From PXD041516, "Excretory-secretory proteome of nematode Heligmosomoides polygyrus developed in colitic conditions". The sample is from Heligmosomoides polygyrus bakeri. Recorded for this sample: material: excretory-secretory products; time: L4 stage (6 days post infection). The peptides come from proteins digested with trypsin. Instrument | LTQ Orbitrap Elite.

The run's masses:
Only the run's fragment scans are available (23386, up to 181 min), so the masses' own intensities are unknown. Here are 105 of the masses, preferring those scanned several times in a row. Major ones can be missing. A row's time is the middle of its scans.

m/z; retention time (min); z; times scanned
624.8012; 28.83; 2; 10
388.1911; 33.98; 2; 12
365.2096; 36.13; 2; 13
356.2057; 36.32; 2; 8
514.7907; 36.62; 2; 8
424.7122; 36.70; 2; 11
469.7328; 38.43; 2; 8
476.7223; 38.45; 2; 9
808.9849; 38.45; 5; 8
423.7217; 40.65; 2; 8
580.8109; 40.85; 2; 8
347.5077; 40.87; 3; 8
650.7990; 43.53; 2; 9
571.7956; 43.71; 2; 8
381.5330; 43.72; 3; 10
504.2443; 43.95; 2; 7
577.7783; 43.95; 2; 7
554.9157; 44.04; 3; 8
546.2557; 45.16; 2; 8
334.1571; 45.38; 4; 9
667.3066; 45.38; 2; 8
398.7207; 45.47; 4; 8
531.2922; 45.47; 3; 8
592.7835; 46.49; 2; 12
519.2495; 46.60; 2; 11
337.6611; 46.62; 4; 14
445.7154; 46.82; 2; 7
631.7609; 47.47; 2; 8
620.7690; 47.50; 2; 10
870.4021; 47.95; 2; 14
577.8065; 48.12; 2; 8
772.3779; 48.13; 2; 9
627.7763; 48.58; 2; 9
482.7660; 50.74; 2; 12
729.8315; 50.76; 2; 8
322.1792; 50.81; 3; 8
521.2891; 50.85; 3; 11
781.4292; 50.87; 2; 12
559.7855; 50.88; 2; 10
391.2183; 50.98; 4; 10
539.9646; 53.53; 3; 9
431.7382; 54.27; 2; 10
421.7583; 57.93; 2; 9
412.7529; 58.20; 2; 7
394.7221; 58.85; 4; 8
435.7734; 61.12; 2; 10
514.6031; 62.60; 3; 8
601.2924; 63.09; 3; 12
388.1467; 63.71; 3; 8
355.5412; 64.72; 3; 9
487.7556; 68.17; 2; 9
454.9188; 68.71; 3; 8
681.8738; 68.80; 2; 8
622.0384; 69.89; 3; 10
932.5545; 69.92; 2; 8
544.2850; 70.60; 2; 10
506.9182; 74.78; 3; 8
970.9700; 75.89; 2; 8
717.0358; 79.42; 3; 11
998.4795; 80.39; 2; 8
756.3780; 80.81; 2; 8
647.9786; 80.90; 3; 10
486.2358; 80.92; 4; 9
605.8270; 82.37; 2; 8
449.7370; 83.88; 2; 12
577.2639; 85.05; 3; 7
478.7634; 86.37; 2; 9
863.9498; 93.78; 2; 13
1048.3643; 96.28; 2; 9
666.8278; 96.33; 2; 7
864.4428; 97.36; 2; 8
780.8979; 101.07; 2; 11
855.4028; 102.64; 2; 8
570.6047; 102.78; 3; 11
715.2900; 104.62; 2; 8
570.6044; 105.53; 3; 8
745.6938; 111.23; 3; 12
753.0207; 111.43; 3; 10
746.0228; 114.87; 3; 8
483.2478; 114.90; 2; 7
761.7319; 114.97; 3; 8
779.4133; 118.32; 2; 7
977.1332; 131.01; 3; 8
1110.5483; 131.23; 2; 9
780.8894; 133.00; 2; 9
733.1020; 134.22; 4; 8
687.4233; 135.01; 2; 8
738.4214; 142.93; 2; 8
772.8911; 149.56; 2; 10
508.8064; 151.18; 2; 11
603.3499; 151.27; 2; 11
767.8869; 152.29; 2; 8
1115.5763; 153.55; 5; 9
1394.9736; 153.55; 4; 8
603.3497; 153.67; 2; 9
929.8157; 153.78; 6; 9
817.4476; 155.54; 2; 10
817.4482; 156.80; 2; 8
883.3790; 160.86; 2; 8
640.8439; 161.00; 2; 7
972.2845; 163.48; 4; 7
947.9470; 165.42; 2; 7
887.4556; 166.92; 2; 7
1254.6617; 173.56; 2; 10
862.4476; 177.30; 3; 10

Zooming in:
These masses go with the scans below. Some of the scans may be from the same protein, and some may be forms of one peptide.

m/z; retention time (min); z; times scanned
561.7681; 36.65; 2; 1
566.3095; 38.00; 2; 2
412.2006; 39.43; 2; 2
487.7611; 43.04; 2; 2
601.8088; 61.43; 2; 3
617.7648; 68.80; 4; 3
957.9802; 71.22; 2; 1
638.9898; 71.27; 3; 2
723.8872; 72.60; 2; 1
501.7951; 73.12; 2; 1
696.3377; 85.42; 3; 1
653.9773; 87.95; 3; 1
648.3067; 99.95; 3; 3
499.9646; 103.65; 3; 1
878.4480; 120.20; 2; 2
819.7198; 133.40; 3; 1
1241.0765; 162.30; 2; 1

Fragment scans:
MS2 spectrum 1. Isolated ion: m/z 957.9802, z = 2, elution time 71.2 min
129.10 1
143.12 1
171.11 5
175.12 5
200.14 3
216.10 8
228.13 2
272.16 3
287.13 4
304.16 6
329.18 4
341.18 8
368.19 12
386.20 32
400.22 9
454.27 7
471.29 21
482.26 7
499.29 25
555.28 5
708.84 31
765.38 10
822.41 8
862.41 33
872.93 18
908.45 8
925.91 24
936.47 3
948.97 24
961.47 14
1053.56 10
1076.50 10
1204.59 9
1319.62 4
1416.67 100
Annotation:
143.12 → a2
171.11 → b2
175.12 → y1
200.14 → internal NI-CO
216.10 → internal TN
228.13 → internal NI
272.16 → b3
287.13 → y2-NH3
304.16 → y2
329.18 → internal TNI
341.18 → internal PDK
368.19 → b4-H2O
386.20 → b4
400.22 → internal ATNI
454.27 → internal IPDK
471.29 → a5
482.26 → b5-NH3
499.29 → b5
555.28 → internal PDKDV
708.84 → y12++
765.38 → y13++
822.41 → y14++
862.41 → y7
872.93 → y15++
908.45 → y16++
936.47 → b9-H2O
948.97 → prec-H2O++
961.47 → y8
1053.56 → b10
1076.50 → y9
1204.59 → y10
1319.62 → y11
1416.67 → y12
Likeliest peptide: VATNIPDKDVPANFEER
Reliability: 99%
Also possible: none in contention
Source protein: Macrophage migration inhibitory factor (HPBE_LOCUS13691, A0A183FYG9)

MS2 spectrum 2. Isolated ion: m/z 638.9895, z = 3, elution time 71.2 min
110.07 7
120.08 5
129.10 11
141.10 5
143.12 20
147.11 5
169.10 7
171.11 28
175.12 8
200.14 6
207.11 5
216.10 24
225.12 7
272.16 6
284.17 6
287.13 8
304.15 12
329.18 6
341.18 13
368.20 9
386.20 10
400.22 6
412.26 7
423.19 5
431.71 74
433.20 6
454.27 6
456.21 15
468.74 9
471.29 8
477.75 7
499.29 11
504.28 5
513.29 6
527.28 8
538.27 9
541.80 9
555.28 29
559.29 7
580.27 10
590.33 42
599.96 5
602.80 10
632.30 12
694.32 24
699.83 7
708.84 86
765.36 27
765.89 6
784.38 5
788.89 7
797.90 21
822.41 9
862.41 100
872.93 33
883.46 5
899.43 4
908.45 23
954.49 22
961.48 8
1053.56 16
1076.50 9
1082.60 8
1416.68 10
The same neutral mass as scan 1, at another charge and at about the same time. Shared peaks include scan 1's y7, y8, y9, y12, y12++, y14++, y15++ and y16++.
Annotation:
120.08 → immonium F
141.10 → internal PA-CO
143.12 → a2
169.10 → internal PA
171.11 → b2
175.12 → y1
216.10 → internal TN
272.16 → b3
287.13 → y2-NH3
329.18 → internal TNI
341.18 → internal PDK
368.20 → b4-H2O
386.20 → b4
400.22 → internal ATNI
423.19 → y7-NH3++
431.71 → y7++
433.20 → y3
454.27 → internal IPDK
456.21 → internal PDKD
468.74 → b9-H2O++
471.29 → a5
477.75 → b9++
499.29 → b5
527.28 → b10++
555.28 → internal PDKDV
580.27 → y4
602.80 → y10++
694.32 → y5
699.83 → y12-H2O++
708.84 → y12++
765.36 → y6
797.90 → b15-NH3++
822.41 → y14++
862.41 → y7
872.93 → y15++
908.45 → y16++
954.49 → b9
961.48 → y8
1053.56 → b10
1076.50 → y9
1416.68 → y12
Likeliest peptide: VATNIPDKDVPANFEER
Reliability: 99%
Also possible: none in contention
Source protein: Macrophage migration inhibitory factor (HPBE_LOCUS13691, A0A183FYG9)

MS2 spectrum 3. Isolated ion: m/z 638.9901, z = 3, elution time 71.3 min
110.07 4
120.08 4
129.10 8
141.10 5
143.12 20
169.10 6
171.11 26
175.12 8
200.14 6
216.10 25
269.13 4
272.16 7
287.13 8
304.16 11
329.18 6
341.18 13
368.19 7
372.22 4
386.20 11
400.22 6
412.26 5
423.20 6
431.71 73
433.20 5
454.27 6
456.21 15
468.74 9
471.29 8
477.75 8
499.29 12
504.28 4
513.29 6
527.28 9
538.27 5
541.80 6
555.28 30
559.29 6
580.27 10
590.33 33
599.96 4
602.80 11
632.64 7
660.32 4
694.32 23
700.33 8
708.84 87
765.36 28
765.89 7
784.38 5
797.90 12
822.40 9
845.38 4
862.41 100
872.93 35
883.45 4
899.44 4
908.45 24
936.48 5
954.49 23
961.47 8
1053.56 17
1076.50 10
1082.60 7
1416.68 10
The same precursor as scan 2 and at about the same time. Recurring here: scan 2's y8, y9, y10++, y12, y12++, y14++, y15++ and y16++.
Annotation:
120.08 → immonium F
141.10 → internal PA-CO
143.12 → a2
169.10 → internal PA
171.11 → b2
175.12 → y1
216.10 → internal TN
272.16 → b3
287.13 → y2-NH3
329.18 → internal TNI
341.18 → internal PDK
368.19 → b4-H2O
386.20 → b4
400.22 → internal ATNI
423.20 → y7-NH3++
431.71 → y7++
454.27 → internal IPDK
456.21 → internal PDKD
468.74 → b9-H2O++
471.29 → a5
477.75 → b9++
499.29 → b5
527.28 → b10++
555.28 → internal PDKDV
580.27 → y4
602.80 → y10++
660.32 → y11++
694.32 → y5
700.33 → y12-NH3++
708.84 → y12++
765.36 → y6
797.90 → b15-NH3++
822.40 → y14++
845.38 → y7-NH3
862.41 → y7
872.93 → y15++
899.44 → y16-H2O++
908.45 → y16++
936.48 → b9-H2O
954.49 → b9
961.47 → y8
1053.56 → b10
1076.50 → y9
1416.68 → y12
Likeliest peptide: VATNIPDKDVPANFEER
Reliability: 99%
Also possible: none in contention
Source protein: Macrophage migration inhibitory factor (HPBE_LOCUS13691, A0A183FYG9)

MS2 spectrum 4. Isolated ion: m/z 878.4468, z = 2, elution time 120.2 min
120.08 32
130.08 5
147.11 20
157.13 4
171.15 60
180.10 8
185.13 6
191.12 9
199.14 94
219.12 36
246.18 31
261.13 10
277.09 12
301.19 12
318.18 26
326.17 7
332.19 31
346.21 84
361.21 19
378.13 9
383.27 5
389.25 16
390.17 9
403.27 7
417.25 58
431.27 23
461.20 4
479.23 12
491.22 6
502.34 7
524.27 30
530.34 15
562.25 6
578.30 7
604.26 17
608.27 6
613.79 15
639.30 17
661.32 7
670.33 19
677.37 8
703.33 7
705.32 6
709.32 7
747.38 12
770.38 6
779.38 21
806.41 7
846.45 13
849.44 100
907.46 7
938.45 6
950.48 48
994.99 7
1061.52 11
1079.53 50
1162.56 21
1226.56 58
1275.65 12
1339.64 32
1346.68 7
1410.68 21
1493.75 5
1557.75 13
Annotation:
120.08 → immonium F
147.11 → y1
171.15 → a2
199.14 → b2
246.18 → y2
261.13 → internal LM(+15.99)
277.09 → internal M(+15.99)E
318.18 → internal VFA
326.17 → internal PLD
346.21 → b3
361.21 → y3
378.13 → internal M(+15.99)ET
390.17 → internal LM(+15.99)E
417.25 → b4
431.27 → internal VFAL
479.23 → internal FALM(+15.99)
491.22 → internal LM(+15.99)ET
502.34 → a5
524.27 → y4
530.34 → b5
604.26 → internal PLDYD
613.79 → y10++
639.30 → y5
661.32 → y11-H2O++
670.33 → y11++
677.37 → b6
703.33 → internal PLDYDV
747.38 → y13-CH4SO++
770.38 → y13-H2O++
779.38 → y13++
806.41 → b7
846.45 → prec-CH4SO++
849.44 → y7
907.46 → b8
950.48 → y8
1061.52 → y9-H2O
1079.53 → y9
1162.56 → y10-CH4SO
1226.56 → y10
1275.65 → y11-CH4SO
1339.64 → y11
1346.68 → y12-CH4SO
1410.68 → y12
1493.75 → y13-CH4SO
1557.75 → y13
Likeliest peptide: VVFALM(+15.99)ETPLDYDVK
Reliability: 99%
Also possible: none in contention
Source protein: Annexin (HPBE_LOCUS2782, A0A183F9D9)

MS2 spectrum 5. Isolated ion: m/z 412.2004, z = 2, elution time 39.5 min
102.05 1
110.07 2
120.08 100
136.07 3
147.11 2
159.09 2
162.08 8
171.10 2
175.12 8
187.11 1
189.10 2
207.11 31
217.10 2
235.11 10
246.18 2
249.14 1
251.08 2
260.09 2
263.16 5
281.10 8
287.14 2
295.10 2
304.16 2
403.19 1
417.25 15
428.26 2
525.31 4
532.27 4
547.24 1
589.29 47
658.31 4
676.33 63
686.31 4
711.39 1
Annotation:
102.05 → immonium E
120.08 → immonium F
175.12 → y1
207.11 → a2
217.10 → b2-H2O
235.11 → b2
260.09 → internal SGD
287.14 → y2-NH3
304.16 → y2
403.19 → prec-H2O++
417.25 → y3
532.27 → y4
589.29 → y5
658.31 → y6-H2O
676.33 → y6
Likeliest peptide: FSGDLER
Reliability: 99%
Also possible: none in contention
Source protein: Annexin (HPBE_LOCUS2782, A0A183F9D9)

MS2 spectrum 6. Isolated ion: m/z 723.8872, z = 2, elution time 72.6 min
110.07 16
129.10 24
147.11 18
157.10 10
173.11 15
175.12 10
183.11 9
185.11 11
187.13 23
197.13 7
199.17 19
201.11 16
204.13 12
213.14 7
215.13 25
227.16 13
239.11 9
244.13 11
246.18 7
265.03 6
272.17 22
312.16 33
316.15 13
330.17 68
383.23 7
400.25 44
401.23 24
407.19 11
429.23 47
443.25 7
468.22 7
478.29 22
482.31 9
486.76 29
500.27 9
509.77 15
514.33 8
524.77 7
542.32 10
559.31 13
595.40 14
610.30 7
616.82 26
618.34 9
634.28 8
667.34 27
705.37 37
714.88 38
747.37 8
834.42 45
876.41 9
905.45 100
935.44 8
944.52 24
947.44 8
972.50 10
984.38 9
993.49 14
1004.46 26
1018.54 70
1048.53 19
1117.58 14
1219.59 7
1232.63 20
Annotation:
175.12 → y1
197.13 → b2-H2O
272.17 → y2
312.16 → b3-H2O
316.15 → internal TDV
330.17 → b3
429.23 → b4
509.77 → y9++
542.32 → b5
559.31 → y10++
616.82 → y11++
618.34 → y5
667.34 → y12++
705.37 → y6
714.88 → prec-H2O++
834.42 → y7
905.45 → y8
1018.54 → y9
1232.63 → y11
Likeliest peptide: LTDVLAESMSKPR
Reliability: 99%
Also possible: none in contention
Source protein: Macrophage migration inhibitory factor (HPBE_LOCUS13691, A0A183FYG9)

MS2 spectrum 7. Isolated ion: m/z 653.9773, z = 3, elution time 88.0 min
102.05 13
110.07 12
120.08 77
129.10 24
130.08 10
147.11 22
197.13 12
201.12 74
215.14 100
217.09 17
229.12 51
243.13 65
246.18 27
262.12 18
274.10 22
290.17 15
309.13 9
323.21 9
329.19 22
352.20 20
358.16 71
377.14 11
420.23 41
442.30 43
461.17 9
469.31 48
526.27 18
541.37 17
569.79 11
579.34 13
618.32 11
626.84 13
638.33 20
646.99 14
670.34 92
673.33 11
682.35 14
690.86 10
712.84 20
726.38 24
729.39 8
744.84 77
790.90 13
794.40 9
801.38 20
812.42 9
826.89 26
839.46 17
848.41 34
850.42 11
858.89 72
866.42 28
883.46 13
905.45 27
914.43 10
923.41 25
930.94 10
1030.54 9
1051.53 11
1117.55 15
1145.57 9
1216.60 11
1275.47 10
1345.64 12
Annotation:
102.05 → immonium E
110.07 → immonium H
129.10 → y1-H2O
147.11 → y1
197.13 → internal VP
201.12 → internal DI-CO
215.14 → a2
229.12 → internal DI
243.13 → b2
246.18 → y2
358.16 → b3
442.30 → y4
541.37 → y5
670.34 → y12++
712.84 → y13-CH4SO++
744.84 → y13++
801.38 → y14++
826.89 → y15-CH4SO++
858.89 → y15++
923.41 → y16++
Likeliest peptide: LEDIC(+45.99)PSTHNM(+15.99)DVPVVK at M+1
Reliability: 75%
Also possible: LEDIC(+45.99)P(+15.99)STHNMDVPVVK at M+1 (10%)
These differ only in where the modification sits.
Source protein: Eukaryotic translation initiation factor 5A (HPBE_LOCUS11751, A0A183FUA7)

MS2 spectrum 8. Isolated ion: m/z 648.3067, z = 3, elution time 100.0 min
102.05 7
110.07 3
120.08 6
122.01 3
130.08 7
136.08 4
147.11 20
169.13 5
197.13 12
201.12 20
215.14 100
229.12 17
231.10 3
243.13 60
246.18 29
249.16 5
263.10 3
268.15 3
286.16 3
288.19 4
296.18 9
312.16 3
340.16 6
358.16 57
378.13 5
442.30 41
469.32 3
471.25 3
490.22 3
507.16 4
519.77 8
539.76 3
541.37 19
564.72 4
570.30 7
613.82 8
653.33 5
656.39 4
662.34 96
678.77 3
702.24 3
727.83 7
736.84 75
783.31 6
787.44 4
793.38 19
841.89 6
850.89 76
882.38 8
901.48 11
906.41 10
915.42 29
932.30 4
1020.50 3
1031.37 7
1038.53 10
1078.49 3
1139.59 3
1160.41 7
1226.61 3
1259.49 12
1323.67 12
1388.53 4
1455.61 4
Annotation:
102.05 → immonium E
110.07 → immonium H
147.11 → y1
197.13 → internal VP
201.12 → internal DI-CO
215.14 → a2
229.12 → internal DI
243.13 → b2
246.18 → y2
312.16 → internal DVP
358.16 → b3
442.30 → y4
471.25 → b4
507.16 → internal EDIC(+45.99)
519.77 → y9++
541.37 → y5
570.30 → y10++
613.82 → y11++
653.33 → y12-H2O++
662.34 → y12++
727.83 → y13-H2O++
736.84 → y13++
787.44 → y7
793.38 → y14++
841.89 → y15-H2O++
850.89 → y15++
901.48 → y8
906.41 → y16-H2O++
915.42 → y16++
1038.53 → y9
1139.59 → y10
1323.67 → y12
Likeliest peptide: LEDIC(+45.99)PSTHNMDVPVVK
Reliability: 99%
Also possible: none in contention
Source protein: Eukaryotic translation initiation factor 5A (HPBE_LOCUS11751, A0A183FUA7)

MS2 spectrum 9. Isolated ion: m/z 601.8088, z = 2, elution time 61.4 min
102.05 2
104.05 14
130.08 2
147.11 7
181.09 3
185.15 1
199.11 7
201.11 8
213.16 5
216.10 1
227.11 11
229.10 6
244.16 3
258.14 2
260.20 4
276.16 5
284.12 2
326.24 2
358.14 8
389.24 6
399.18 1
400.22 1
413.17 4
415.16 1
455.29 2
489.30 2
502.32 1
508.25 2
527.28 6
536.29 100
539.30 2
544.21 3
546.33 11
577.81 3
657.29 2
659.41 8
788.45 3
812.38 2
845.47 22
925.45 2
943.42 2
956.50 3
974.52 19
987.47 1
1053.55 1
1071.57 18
Annotation:
102.05 → immonium E
104.05 → immonium M
147.11 → y1
201.11 → a2
229.10 → b2
260.20 → y2
284.12 → internal PEG
358.14 → b3
413.17 → internal PEGE
415.16 → b4
527.28 → y10-H2O++
536.29 → y10++
544.21 → b5
546.33 → y5
657.29 → b6
659.41 → y6
788.45 → y7
845.47 → y8
943.42 → b9
956.50 → y9-H2O
974.52 → y9
1053.55 → y10-H2O
1071.57 → y10
Likeliest peptide: MPEGELGTQIK
Reliability: 99%
Also possible: none in contention
Source protein: Eukaryotic translation initiation factor 5A (HPBE_LOCUS11751, A0A183FUA7)

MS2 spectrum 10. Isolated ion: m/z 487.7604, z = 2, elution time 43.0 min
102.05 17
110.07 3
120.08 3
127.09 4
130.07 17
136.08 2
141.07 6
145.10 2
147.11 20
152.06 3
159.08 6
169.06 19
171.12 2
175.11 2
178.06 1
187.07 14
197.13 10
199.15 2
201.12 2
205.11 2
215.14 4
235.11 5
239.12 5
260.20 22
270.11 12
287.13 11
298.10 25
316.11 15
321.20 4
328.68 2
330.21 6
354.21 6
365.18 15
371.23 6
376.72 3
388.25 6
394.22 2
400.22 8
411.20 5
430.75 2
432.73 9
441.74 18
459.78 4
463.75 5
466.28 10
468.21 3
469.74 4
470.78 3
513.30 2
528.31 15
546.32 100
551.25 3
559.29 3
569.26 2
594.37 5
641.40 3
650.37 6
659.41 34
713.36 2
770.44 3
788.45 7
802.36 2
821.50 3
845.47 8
Compared with scan 9, the neutral mass is about 228.10 Da lighter. The peaks in common include scan 9's y1, y2, y5, y6, y7 and y8. Shifted by that mass: that scan's b4 to 187.07 (b2 here), b5 to 316.11 (b3 here).
Annotation:
102.05 → a1
147.11 → y1
159.08 → a2
169.06 → b2-H2O
187.07 → b2
260.20 → y2
287.13 → internal GTQ
298.10 → b3-H2O
316.11 → b3
321.20 → y6-H2O++
330.21 → y6++
371.23 → y3-NH3
388.25 → y3
400.22 → internal LGTQ
468.21 → b5-H2O
528.31 → y5-H2O
546.32 → y5
569.26 → b6-H2O
641.40 → y6-H2O
659.41 → y6
770.44 → y7-H2O
788.45 → y7
845.47 → y8
Likeliest peptide: EGELGTQIK
Reliability: 99%
Also possible: none in contention
Source protein: Eukaryotic translation initiation factor 5A (HPBE_LOCUS11751, A0A183FUA7)

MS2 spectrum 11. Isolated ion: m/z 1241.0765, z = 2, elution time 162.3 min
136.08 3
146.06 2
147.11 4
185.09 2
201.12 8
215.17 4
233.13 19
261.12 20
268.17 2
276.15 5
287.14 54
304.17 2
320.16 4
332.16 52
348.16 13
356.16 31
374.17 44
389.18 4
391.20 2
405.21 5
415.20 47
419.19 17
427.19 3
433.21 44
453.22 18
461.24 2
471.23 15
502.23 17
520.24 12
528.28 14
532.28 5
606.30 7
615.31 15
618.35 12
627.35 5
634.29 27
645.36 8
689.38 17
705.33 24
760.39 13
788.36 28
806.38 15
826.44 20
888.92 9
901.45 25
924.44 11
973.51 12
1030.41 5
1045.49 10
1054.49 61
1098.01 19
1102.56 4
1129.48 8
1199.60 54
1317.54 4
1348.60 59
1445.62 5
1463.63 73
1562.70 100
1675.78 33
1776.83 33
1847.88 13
Annotation:
136.08 → immonium Y
146.06 → a1
147.11 → y1
185.09 → internal SP
201.12 → internal IS
233.13 → internal PY-CO
261.12 → internal PY
276.15 → y2
287.14 → b2
332.16 → internal PYA
348.16 → internal SPY
356.16 → b3-H2O
374.17 → b3
419.19 → internal SPYA
433.21 → internal PYAT
453.22 → b4-H2O
461.24 → internal ISPY
471.23 → b4
606.30 → a5
618.35 → y6
634.29 → b5
645.36 → internal PYATIV
689.38 → y7
705.33 → b6
788.36 → b7-H2O
806.38 → b7
826.44 → y8
888.92 → y16++
901.45 → b8-H2O
924.44 → y17++
973.51 → y9
1045.49 → y19-H2O++
1054.49 → y19++
1098.01 → y20++
1102.56 → y10
1199.60 → y11
1348.60 → y12
1445.62 → y13-H2O
1463.63 → y13
1562.70 → y14
1675.78 → y15
1776.83 → y16
1847.88 → y17
Likeliest peptide: (+42.01)-MISPYATIVDC(+45.99)PEFHAALSAEK
Reliability: 99%
Also possible: none in contention
Source protein: Annexin (HPBE_LOCUS2782, A0A183F9D9)

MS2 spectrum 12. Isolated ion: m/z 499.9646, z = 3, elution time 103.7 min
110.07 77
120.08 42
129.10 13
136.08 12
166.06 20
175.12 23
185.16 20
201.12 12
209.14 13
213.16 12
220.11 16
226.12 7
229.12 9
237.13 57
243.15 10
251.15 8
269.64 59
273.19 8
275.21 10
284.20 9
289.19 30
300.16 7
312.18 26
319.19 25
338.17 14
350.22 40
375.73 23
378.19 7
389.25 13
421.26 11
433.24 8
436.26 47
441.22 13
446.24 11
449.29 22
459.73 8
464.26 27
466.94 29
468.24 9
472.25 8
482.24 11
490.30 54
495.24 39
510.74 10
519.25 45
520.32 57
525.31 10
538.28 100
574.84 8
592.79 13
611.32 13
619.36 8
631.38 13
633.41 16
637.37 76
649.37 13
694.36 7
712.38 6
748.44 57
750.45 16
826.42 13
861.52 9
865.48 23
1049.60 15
Annotation:
110.07 → immonium H
120.08 → immonium F
129.10 → y1-H2O
201.12 → internal LD-CO
213.16 → internal LV
229.12 → internal LD
237.13 → b2
243.15 → internal NK
251.15 → internal HL
275.21 → y2
284.20 → internal LVA
300.16 → internal ALD
319.19 → y5++
350.22 → b3
375.73 → y6++
389.25 → y3
421.26 → y11+++
433.24 → y7++
449.29 → b4
466.94 → y12+++
490.30 → y4
525.31 → y9++
574.84 → y10++
619.36 → y5-H2O
631.38 → y11++
633.41 → b6
637.37 → y5
748.44 → b7
750.45 → y6
861.52 → b8
865.48 → y7
1049.60 → y9
Likeliest peptide: VHLVALDIFTNKK
Reliability: 99%
Also possible: none in contention
Source protein: Eukaryotic translation initiation factor 5A (HPBE_LOCUS11751, A0A183FUA7)

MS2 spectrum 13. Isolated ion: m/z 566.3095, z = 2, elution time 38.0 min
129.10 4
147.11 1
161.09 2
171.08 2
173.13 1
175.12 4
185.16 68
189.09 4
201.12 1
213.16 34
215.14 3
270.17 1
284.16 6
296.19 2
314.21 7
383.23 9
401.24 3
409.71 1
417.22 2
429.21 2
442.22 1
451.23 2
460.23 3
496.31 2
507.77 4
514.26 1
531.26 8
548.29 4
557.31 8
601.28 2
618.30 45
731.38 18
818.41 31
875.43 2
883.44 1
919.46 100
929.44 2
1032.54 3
Annotation:
161.09 → internal TS-CO
173.13 → internal SI-CO
175.12 → y1
185.16 → a2
189.09 → internal TS
201.12 → internal SI
213.16 → b2
215.14 → internal IT
314.21 → b3
383.23 → b4-H2O
401.24 → b4
409.71 → y7++
417.22 → y3
451.23 → y8-H2O++
460.23 → y8++
496.31 → b5-H2O
507.77 → y9-H2O++
531.26 → y4
557.31 → prec-H2O++
618.30 → y5
731.38 → y6
818.41 → y7
919.46 → y8
1032.54 → y9
Likeliest peptide: VITSISNNQR
Reliability: 99%
Also possible: none in contention
Source protein: Annexin (HPBE_LOCUS2782, A0A183F9D9)

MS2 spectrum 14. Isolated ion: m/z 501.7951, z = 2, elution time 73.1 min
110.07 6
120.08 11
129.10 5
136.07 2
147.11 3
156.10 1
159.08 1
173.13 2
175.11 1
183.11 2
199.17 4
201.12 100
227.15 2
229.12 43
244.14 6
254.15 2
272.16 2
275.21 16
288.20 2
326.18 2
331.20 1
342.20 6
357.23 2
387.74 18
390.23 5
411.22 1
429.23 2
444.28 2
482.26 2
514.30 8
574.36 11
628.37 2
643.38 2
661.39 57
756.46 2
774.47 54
Annotation:
129.10 → y1-H2O
147.11 → y1
159.08 → internal SA
201.12 → a2
229.12 → b2
254.15 → internal ISA-H2O
272.16 → internal ISA
275.21 → y2
331.20 → y6++
342.20 → b3
387.74 → y7++
390.23 → y3
411.22 → b4-H2O
429.23 → b4
444.28 → y8++
482.26 → b5-H2O
574.36 → y5
643.38 → y6-H2O
661.39 → y6
756.46 → y7-H2O
774.47 → y7
Likeliest peptide: DIISALDKK
Reliability: 99%
Also possible: none in contention
Source protein: Annexin (HPBE_LOCUS2782, A0A183F9D9)

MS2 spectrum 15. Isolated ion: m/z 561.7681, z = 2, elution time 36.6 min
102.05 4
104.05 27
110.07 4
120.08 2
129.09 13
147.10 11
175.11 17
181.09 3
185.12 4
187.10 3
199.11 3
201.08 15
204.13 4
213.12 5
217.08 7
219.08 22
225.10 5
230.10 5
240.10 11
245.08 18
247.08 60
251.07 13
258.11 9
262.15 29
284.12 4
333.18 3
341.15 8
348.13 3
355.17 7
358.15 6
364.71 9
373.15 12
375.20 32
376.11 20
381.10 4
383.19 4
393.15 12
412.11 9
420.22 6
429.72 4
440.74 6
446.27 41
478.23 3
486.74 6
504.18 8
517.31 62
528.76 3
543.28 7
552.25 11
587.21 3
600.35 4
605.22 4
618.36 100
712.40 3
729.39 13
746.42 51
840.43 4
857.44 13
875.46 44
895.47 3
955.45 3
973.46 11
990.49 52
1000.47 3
Annotation:
102.05 → immonium E
104.05 → immonium M
219.08 → a2
247.08 → b2
258.11 → internal EQ
348.13 → a3
364.71 → y7-H2O++
429.72 → y8-NH3++
446.27 → y4
504.18 → b4
517.31 → y5
587.21 → b5-H2O
600.35 → y6-H2O
605.22 → b5
618.36 → y6
729.39 → y7-NH3
746.42 → y7
857.44 → y8-H2O
875.46 → y8
973.46 → y9-NH3
990.49 → y9
Likeliest peptide: MDEQTAAISR at M+1
Reliability: 99%
Also possible: none in contention
Source protein: VWFA domain-containing protein (HPBE_LOCUS24251, A0A183GNI2)

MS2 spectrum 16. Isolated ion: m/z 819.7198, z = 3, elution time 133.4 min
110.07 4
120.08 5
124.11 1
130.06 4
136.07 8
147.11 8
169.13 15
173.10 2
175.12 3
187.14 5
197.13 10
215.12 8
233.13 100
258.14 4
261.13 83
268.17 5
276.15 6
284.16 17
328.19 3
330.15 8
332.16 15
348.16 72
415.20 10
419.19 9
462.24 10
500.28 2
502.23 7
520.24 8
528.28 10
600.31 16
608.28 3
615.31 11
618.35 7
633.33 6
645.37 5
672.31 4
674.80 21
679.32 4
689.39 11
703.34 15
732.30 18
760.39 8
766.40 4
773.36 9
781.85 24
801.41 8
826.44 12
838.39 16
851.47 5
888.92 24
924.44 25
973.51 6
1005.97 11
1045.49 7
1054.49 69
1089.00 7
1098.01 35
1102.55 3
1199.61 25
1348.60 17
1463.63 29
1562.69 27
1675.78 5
Annotation:
110.07 → immonium H
120.08 → immonium F
136.07 → immonium Y
147.11 → y1
197.13 → b2-CH4SO
233.13 → a2
261.13 → b2
276.15 → y2
284.16 → b3-CH4SO
328.19 → internal IVD
330.15 → b3-H2O
332.16 → internal PYA
348.16 → b3
419.19 → internal SPYA
600.31 → y11++
608.28 → b5
615.31 → b6-CH4SO
618.35 → y6
674.80 → y12++
679.32 → b6
689.39 → y7
703.34 → y19+++
781.85 → y14++
826.44 → y8
838.39 → y15++
888.92 → y16++
924.44 → y17++
973.51 → y9
1005.97 → y18++
1045.49 → y19-H2O++
1054.49 → y19++
1089.00 → y20-H2O++
1098.01 → y20++
1102.55 → y10
1199.61 → y11
1348.60 → y12
1463.63 → y13
1562.69 → y14
1675.78 → y15
Likeliest peptide: M(+15.99)ISPYATIVDC(+45.99)PEFHAALSAEK at M+2
Reliability: 99%
Also possible: none in contention
Source protein: Annexin (HPBE_LOCUS2782, A0A183F9D9)

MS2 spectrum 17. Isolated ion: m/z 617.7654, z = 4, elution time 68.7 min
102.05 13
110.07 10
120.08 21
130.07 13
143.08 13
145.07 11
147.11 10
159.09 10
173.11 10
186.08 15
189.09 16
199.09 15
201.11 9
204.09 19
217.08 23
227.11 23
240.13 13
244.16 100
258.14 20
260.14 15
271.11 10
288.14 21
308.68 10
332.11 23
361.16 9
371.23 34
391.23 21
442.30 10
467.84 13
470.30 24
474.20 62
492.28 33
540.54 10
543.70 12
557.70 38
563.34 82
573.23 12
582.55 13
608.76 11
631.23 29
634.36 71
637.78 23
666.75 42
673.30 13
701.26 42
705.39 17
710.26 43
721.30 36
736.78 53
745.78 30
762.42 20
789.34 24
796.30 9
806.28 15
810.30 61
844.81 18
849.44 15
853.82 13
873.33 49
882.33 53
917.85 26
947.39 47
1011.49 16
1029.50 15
Annotation:
102.05 → immonium E
110.07 → immonium H
120.08 → immonium F
143.08 → internal AA
147.11 → y1
189.09 → internal ES-CO
217.08 → internal ES
244.16 → y2
308.68 → y6-H2O++
391.23 → y3
492.28 → y4
540.54 → b14+++
557.70 → b9++
631.23 → b10++
634.36 → y6
666.75 → b11++
701.26 → b12-H2O++
705.39 → y7
710.26 → b12++
736.78 → b13-H2O++
745.78 → b13++
762.42 → y8
810.30 → b14++
844.81 → b15-H2O++
849.44 → y9
853.82 → b15++
873.33 → b16-H2O++
882.33 → b16++
917.85 → b17++
Likeliest peptide: (+42.01)-ADEHHDDDHFASAESGAAATFPK
Reliability: 99%
Also possible: none in contention
Source protein: Eukaryotic translation initiation factor 5A (HPBE_LOCUS11751, A0A183FUA7)

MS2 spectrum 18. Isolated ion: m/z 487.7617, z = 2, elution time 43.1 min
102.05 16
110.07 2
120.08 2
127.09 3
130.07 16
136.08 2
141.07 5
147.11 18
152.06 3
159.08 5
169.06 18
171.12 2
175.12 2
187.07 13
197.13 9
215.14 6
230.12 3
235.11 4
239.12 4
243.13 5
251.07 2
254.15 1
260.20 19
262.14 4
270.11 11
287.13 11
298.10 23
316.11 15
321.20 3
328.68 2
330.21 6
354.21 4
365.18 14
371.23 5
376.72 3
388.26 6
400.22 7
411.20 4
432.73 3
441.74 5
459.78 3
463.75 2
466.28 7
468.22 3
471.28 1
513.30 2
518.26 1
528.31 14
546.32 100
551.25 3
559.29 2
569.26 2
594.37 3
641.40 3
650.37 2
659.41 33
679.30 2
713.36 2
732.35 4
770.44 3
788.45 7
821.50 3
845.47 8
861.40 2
The same precursor as scan 10 and at about the same time. Recurring here: that scan's y1, y2, y3, y5, y6, y6++, y7 and y8.
Annotation:
102.05 → a1
147.11 → y1
159.08 → a2
169.06 → b2-H2O
187.07 → b2
215.14 → internal EL-CO
230.12 → internal TQ
243.13 → internal EL
260.20 → y2
287.13 → internal GTQ
298.10 → b3-H2O
316.11 → b3
321.20 → y6-H2O++
330.21 → y6++
371.23 → y3-NH3
388.26 → y3
400.22 → internal LGTQ
528.31 → y5-H2O
546.32 → y5
569.26 → b6-H2O
641.40 → y6-H2O
659.41 → y6
770.44 → y7-H2O
788.45 → y7
845.47 → y8
Likeliest peptide: EGELGTQIK
Reliability: 99%
Also possible: none in contention
Source protein: Eukaryotic translation initiation factor 5A (HPBE_LOCUS11751, A0A183FUA7)

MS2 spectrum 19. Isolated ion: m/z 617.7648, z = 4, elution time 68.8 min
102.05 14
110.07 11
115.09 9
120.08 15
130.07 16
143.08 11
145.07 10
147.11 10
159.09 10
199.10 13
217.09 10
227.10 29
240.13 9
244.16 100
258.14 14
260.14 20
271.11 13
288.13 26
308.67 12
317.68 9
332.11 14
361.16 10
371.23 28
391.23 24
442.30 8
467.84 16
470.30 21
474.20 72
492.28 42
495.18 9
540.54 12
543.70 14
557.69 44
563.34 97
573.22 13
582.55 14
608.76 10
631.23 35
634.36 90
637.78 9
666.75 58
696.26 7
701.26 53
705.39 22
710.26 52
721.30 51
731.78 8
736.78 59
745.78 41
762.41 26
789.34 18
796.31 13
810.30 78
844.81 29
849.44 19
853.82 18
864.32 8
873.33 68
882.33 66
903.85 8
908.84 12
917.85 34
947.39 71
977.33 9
Same precursor as scan 17 and at about the same time. Shared peaks include that scan's b17++, y2, y3, y4, y6, y7, y8 and y9.
Annotation:
102.05 → immonium E
110.07 → immonium H
115.09 → internal AA-CO
120.08 → immonium F
143.08 → internal AA
244.16 → y2
308.67 → y6-H2O++
317.68 → y6++
391.23 → y3
492.28 → y4
495.18 → b4
540.54 → b14+++
557.69 → b9++
631.23 → b10++
634.36 → y6
666.75 → b11++
701.26 → b12-H2O++
705.39 → y7
710.26 → b12++
736.78 → b13-H2O++
745.78 → b13++
762.41 → y8
810.30 → b14++
844.81 → b15-H2O++
849.44 → y9
853.82 → b15++
873.33 → b16-H2O++
882.33 → b16++
908.84 → b17-H2O++
917.85 → b17++
977.33 → b8
Likeliest peptide: (+42.01)-ADEHHDDDHFASAESGAAATFPK
Reliability: 99%
Also possible: none in contention
Source protein: Eukaryotic translation initiation factor 5A (HPBE_LOCUS11751, A0A183FUA7)

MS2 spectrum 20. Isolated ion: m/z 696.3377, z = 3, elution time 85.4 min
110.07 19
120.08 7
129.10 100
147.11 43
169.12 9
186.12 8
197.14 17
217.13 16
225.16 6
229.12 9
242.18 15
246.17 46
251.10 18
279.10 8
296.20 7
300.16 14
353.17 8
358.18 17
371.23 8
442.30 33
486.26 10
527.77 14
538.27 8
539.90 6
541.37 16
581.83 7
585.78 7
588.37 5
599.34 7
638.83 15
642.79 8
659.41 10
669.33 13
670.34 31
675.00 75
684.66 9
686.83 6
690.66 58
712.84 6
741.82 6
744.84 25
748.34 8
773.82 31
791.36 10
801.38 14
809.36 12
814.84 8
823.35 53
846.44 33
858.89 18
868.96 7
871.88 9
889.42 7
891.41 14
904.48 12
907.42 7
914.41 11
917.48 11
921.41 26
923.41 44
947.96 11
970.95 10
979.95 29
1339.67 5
Relative to scan 8, this peptide measures about 144.09 Da heavier. The peaks in common include that scan's y1, y4 and y5.
Annotation:
110.07 → immonium H
129.10 → y1-H2O
147.11 → y1
186.12 → b3++
225.16 → b2-NH3
229.12 → internal DI
242.18 → b2
296.20 → internal VPV
371.23 → b3
442.30 → y4
486.26 → b4
527.77 → y9++
541.37 → y5
599.34 → b5
642.79 → b11++
670.34 → y12++
675.00 → prec-CH4SO+++
690.66 → prec-NH3+++
712.84 → y13-CH4SO++
744.84 → y13++
748.34 → b6
773.82 → b13++
801.38 → y14++
814.84 → b14-NH3++
823.35 → b14++
858.89 → y15++
871.88 → b15++
891.41 → y16-CH4SO++
914.41 → b8-H2O
917.48 → y8
921.41 → b16++
923.41 → y16++
947.96 → y17-CH4SO++
970.95 → b17++
979.95 → y17++
1339.67 → y12
Likeliest peptide: KLEDIC(+45.99)PSTHNM(+15.99)DVPVVK
Reliability: 99%
Also possible: none in contention
Source protein: Eukaryotic translation initiation factor 5A (HPBE_LOCUS11751, A0A183FUA7)

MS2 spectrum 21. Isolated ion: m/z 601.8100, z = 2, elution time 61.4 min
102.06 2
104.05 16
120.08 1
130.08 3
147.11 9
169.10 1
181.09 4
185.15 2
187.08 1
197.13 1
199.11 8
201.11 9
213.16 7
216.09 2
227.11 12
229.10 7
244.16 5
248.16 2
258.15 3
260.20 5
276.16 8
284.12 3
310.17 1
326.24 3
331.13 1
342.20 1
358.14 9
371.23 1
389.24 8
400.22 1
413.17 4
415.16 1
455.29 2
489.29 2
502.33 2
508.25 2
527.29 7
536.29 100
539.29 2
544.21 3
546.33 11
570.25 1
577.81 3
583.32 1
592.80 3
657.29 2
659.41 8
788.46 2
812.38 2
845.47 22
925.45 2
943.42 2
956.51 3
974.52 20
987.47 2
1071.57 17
Same precursor as scan 9 and at about the same time. Shared peaks include that scan's y2, y5, y6, y7, y8, y9, y10 and y10++.
Annotation:
102.06 → immonium E
104.05 → immonium M
147.11 → y1
201.11 → a2
229.10 → b2
260.20 → y2
284.12 → internal PEG
358.14 → b3
371.23 → y3-NH3
413.17 → internal PEGE
415.16 → b4
527.29 → y10-H2O++
536.29 → y10++
544.21 → b5
546.33 → y5
592.80 → prec-H2O++
657.29 → b6
659.41 → y6
788.46 → y7
845.47 → y8
943.42 → b9
956.51 → y9-H2O
974.52 → y9
1071.57 → y10
Likeliest peptide: MPEGELGTQIK
Reliability: 99%
Also possible: none in contention
Source protein: Eukaryotic translation initiation factor 5A (HPBE_LOCUS11751, A0A183FUA7)

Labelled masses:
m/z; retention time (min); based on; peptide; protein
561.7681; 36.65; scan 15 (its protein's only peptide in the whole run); MDEQTAAISR at M+1; VWFA domain-containing protein (A0A183GNI2) (rests on one peptide)
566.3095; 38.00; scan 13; VITSISNNQR; Annexin (A0A183F9D9)
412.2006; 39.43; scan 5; FSGDLER; Annexin (A0A183F9D9)
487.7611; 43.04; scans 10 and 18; EGELGTQIK; Eukaryotic translation initiation factor 5A (A0A183FUA7)
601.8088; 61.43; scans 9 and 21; MPEGELGTQIK; Eukaryotic translation initiation factor 5A (A0A183FUA7)
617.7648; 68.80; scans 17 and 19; (+42.01)-ADEHHDDDHFASAESGAAATFPK; Eukaryotic translation initiation factor 5A (A0A183FUA7)
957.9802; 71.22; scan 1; VATNIPDKDVPANFEER; Macrophage migration inhibitory factor (A0A183FYG9)
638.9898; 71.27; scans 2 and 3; VATNIPDKDVPANFEER; Macrophage migration inhibitory factor (A0A183FYG9)
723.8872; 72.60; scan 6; LTDVLAESMSKPR; Macrophage migration inhibitory factor (A0A183FYG9)
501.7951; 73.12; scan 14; DIISALDKK; Annexin (A0A183F9D9)
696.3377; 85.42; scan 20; KLEDIC(+45.99)PSTHNM(+15.99)DVPVVK; Eukaryotic translation initiation factor 5A (A0A183FUA7)
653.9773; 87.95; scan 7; LEDIC(+45.99)PSTHNM(+15.99)DVPVVK at M+1 (site uncertain); Eukaryotic translation initiation factor 5A (A0A183FUA7)
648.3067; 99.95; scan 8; LEDIC(+45.99)PSTHNMDVPVVK; Eukaryotic translation initiation factor 5A (A0A183FUA7)
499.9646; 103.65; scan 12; VHLVALDIFTNKK; Eukaryotic translation initiation factor 5A (A0A183FUA7)
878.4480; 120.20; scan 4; VVFALM(+15.99)ETPLDYDVK; Annexin (A0A183F9D9)
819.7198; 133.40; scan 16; M(+15.99)ISPYATIVDC(+45.99)PEFHAALSAEK at M+2; Annexin (A0A183F9D9)
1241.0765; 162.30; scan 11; (+42.01)-MISPYATIVDC(+45.99)PEFHAALSAEK; Annexin (A0A183F9D9)

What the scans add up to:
- Scans 1, 2, 3 and 6: 2 peptides of Macrophage migration inhibitory factor (HPBE_LOCUS13691, A0A183FYG9). These scans cover residues 6-35 of its 119 residues.
- Scans 4, 5, 11, 13, 14 and 16: 5 peptides of Annexin (HPBE_LOCUS2782, A0A183F9D9). These scans cover residues 1-22, 38-47 and 61-91 of its 146 residues.
- Scans 7, 8, 9, 10, 12, 17, 18, 19, 20 and 21: 6 peptides of Eukaryotic translation initiation factor 5A (HPBE_LOCUS11751, A0A183FUA7). These scans cover residues 2-24, 60-89 and 119-129 of its 156 residues.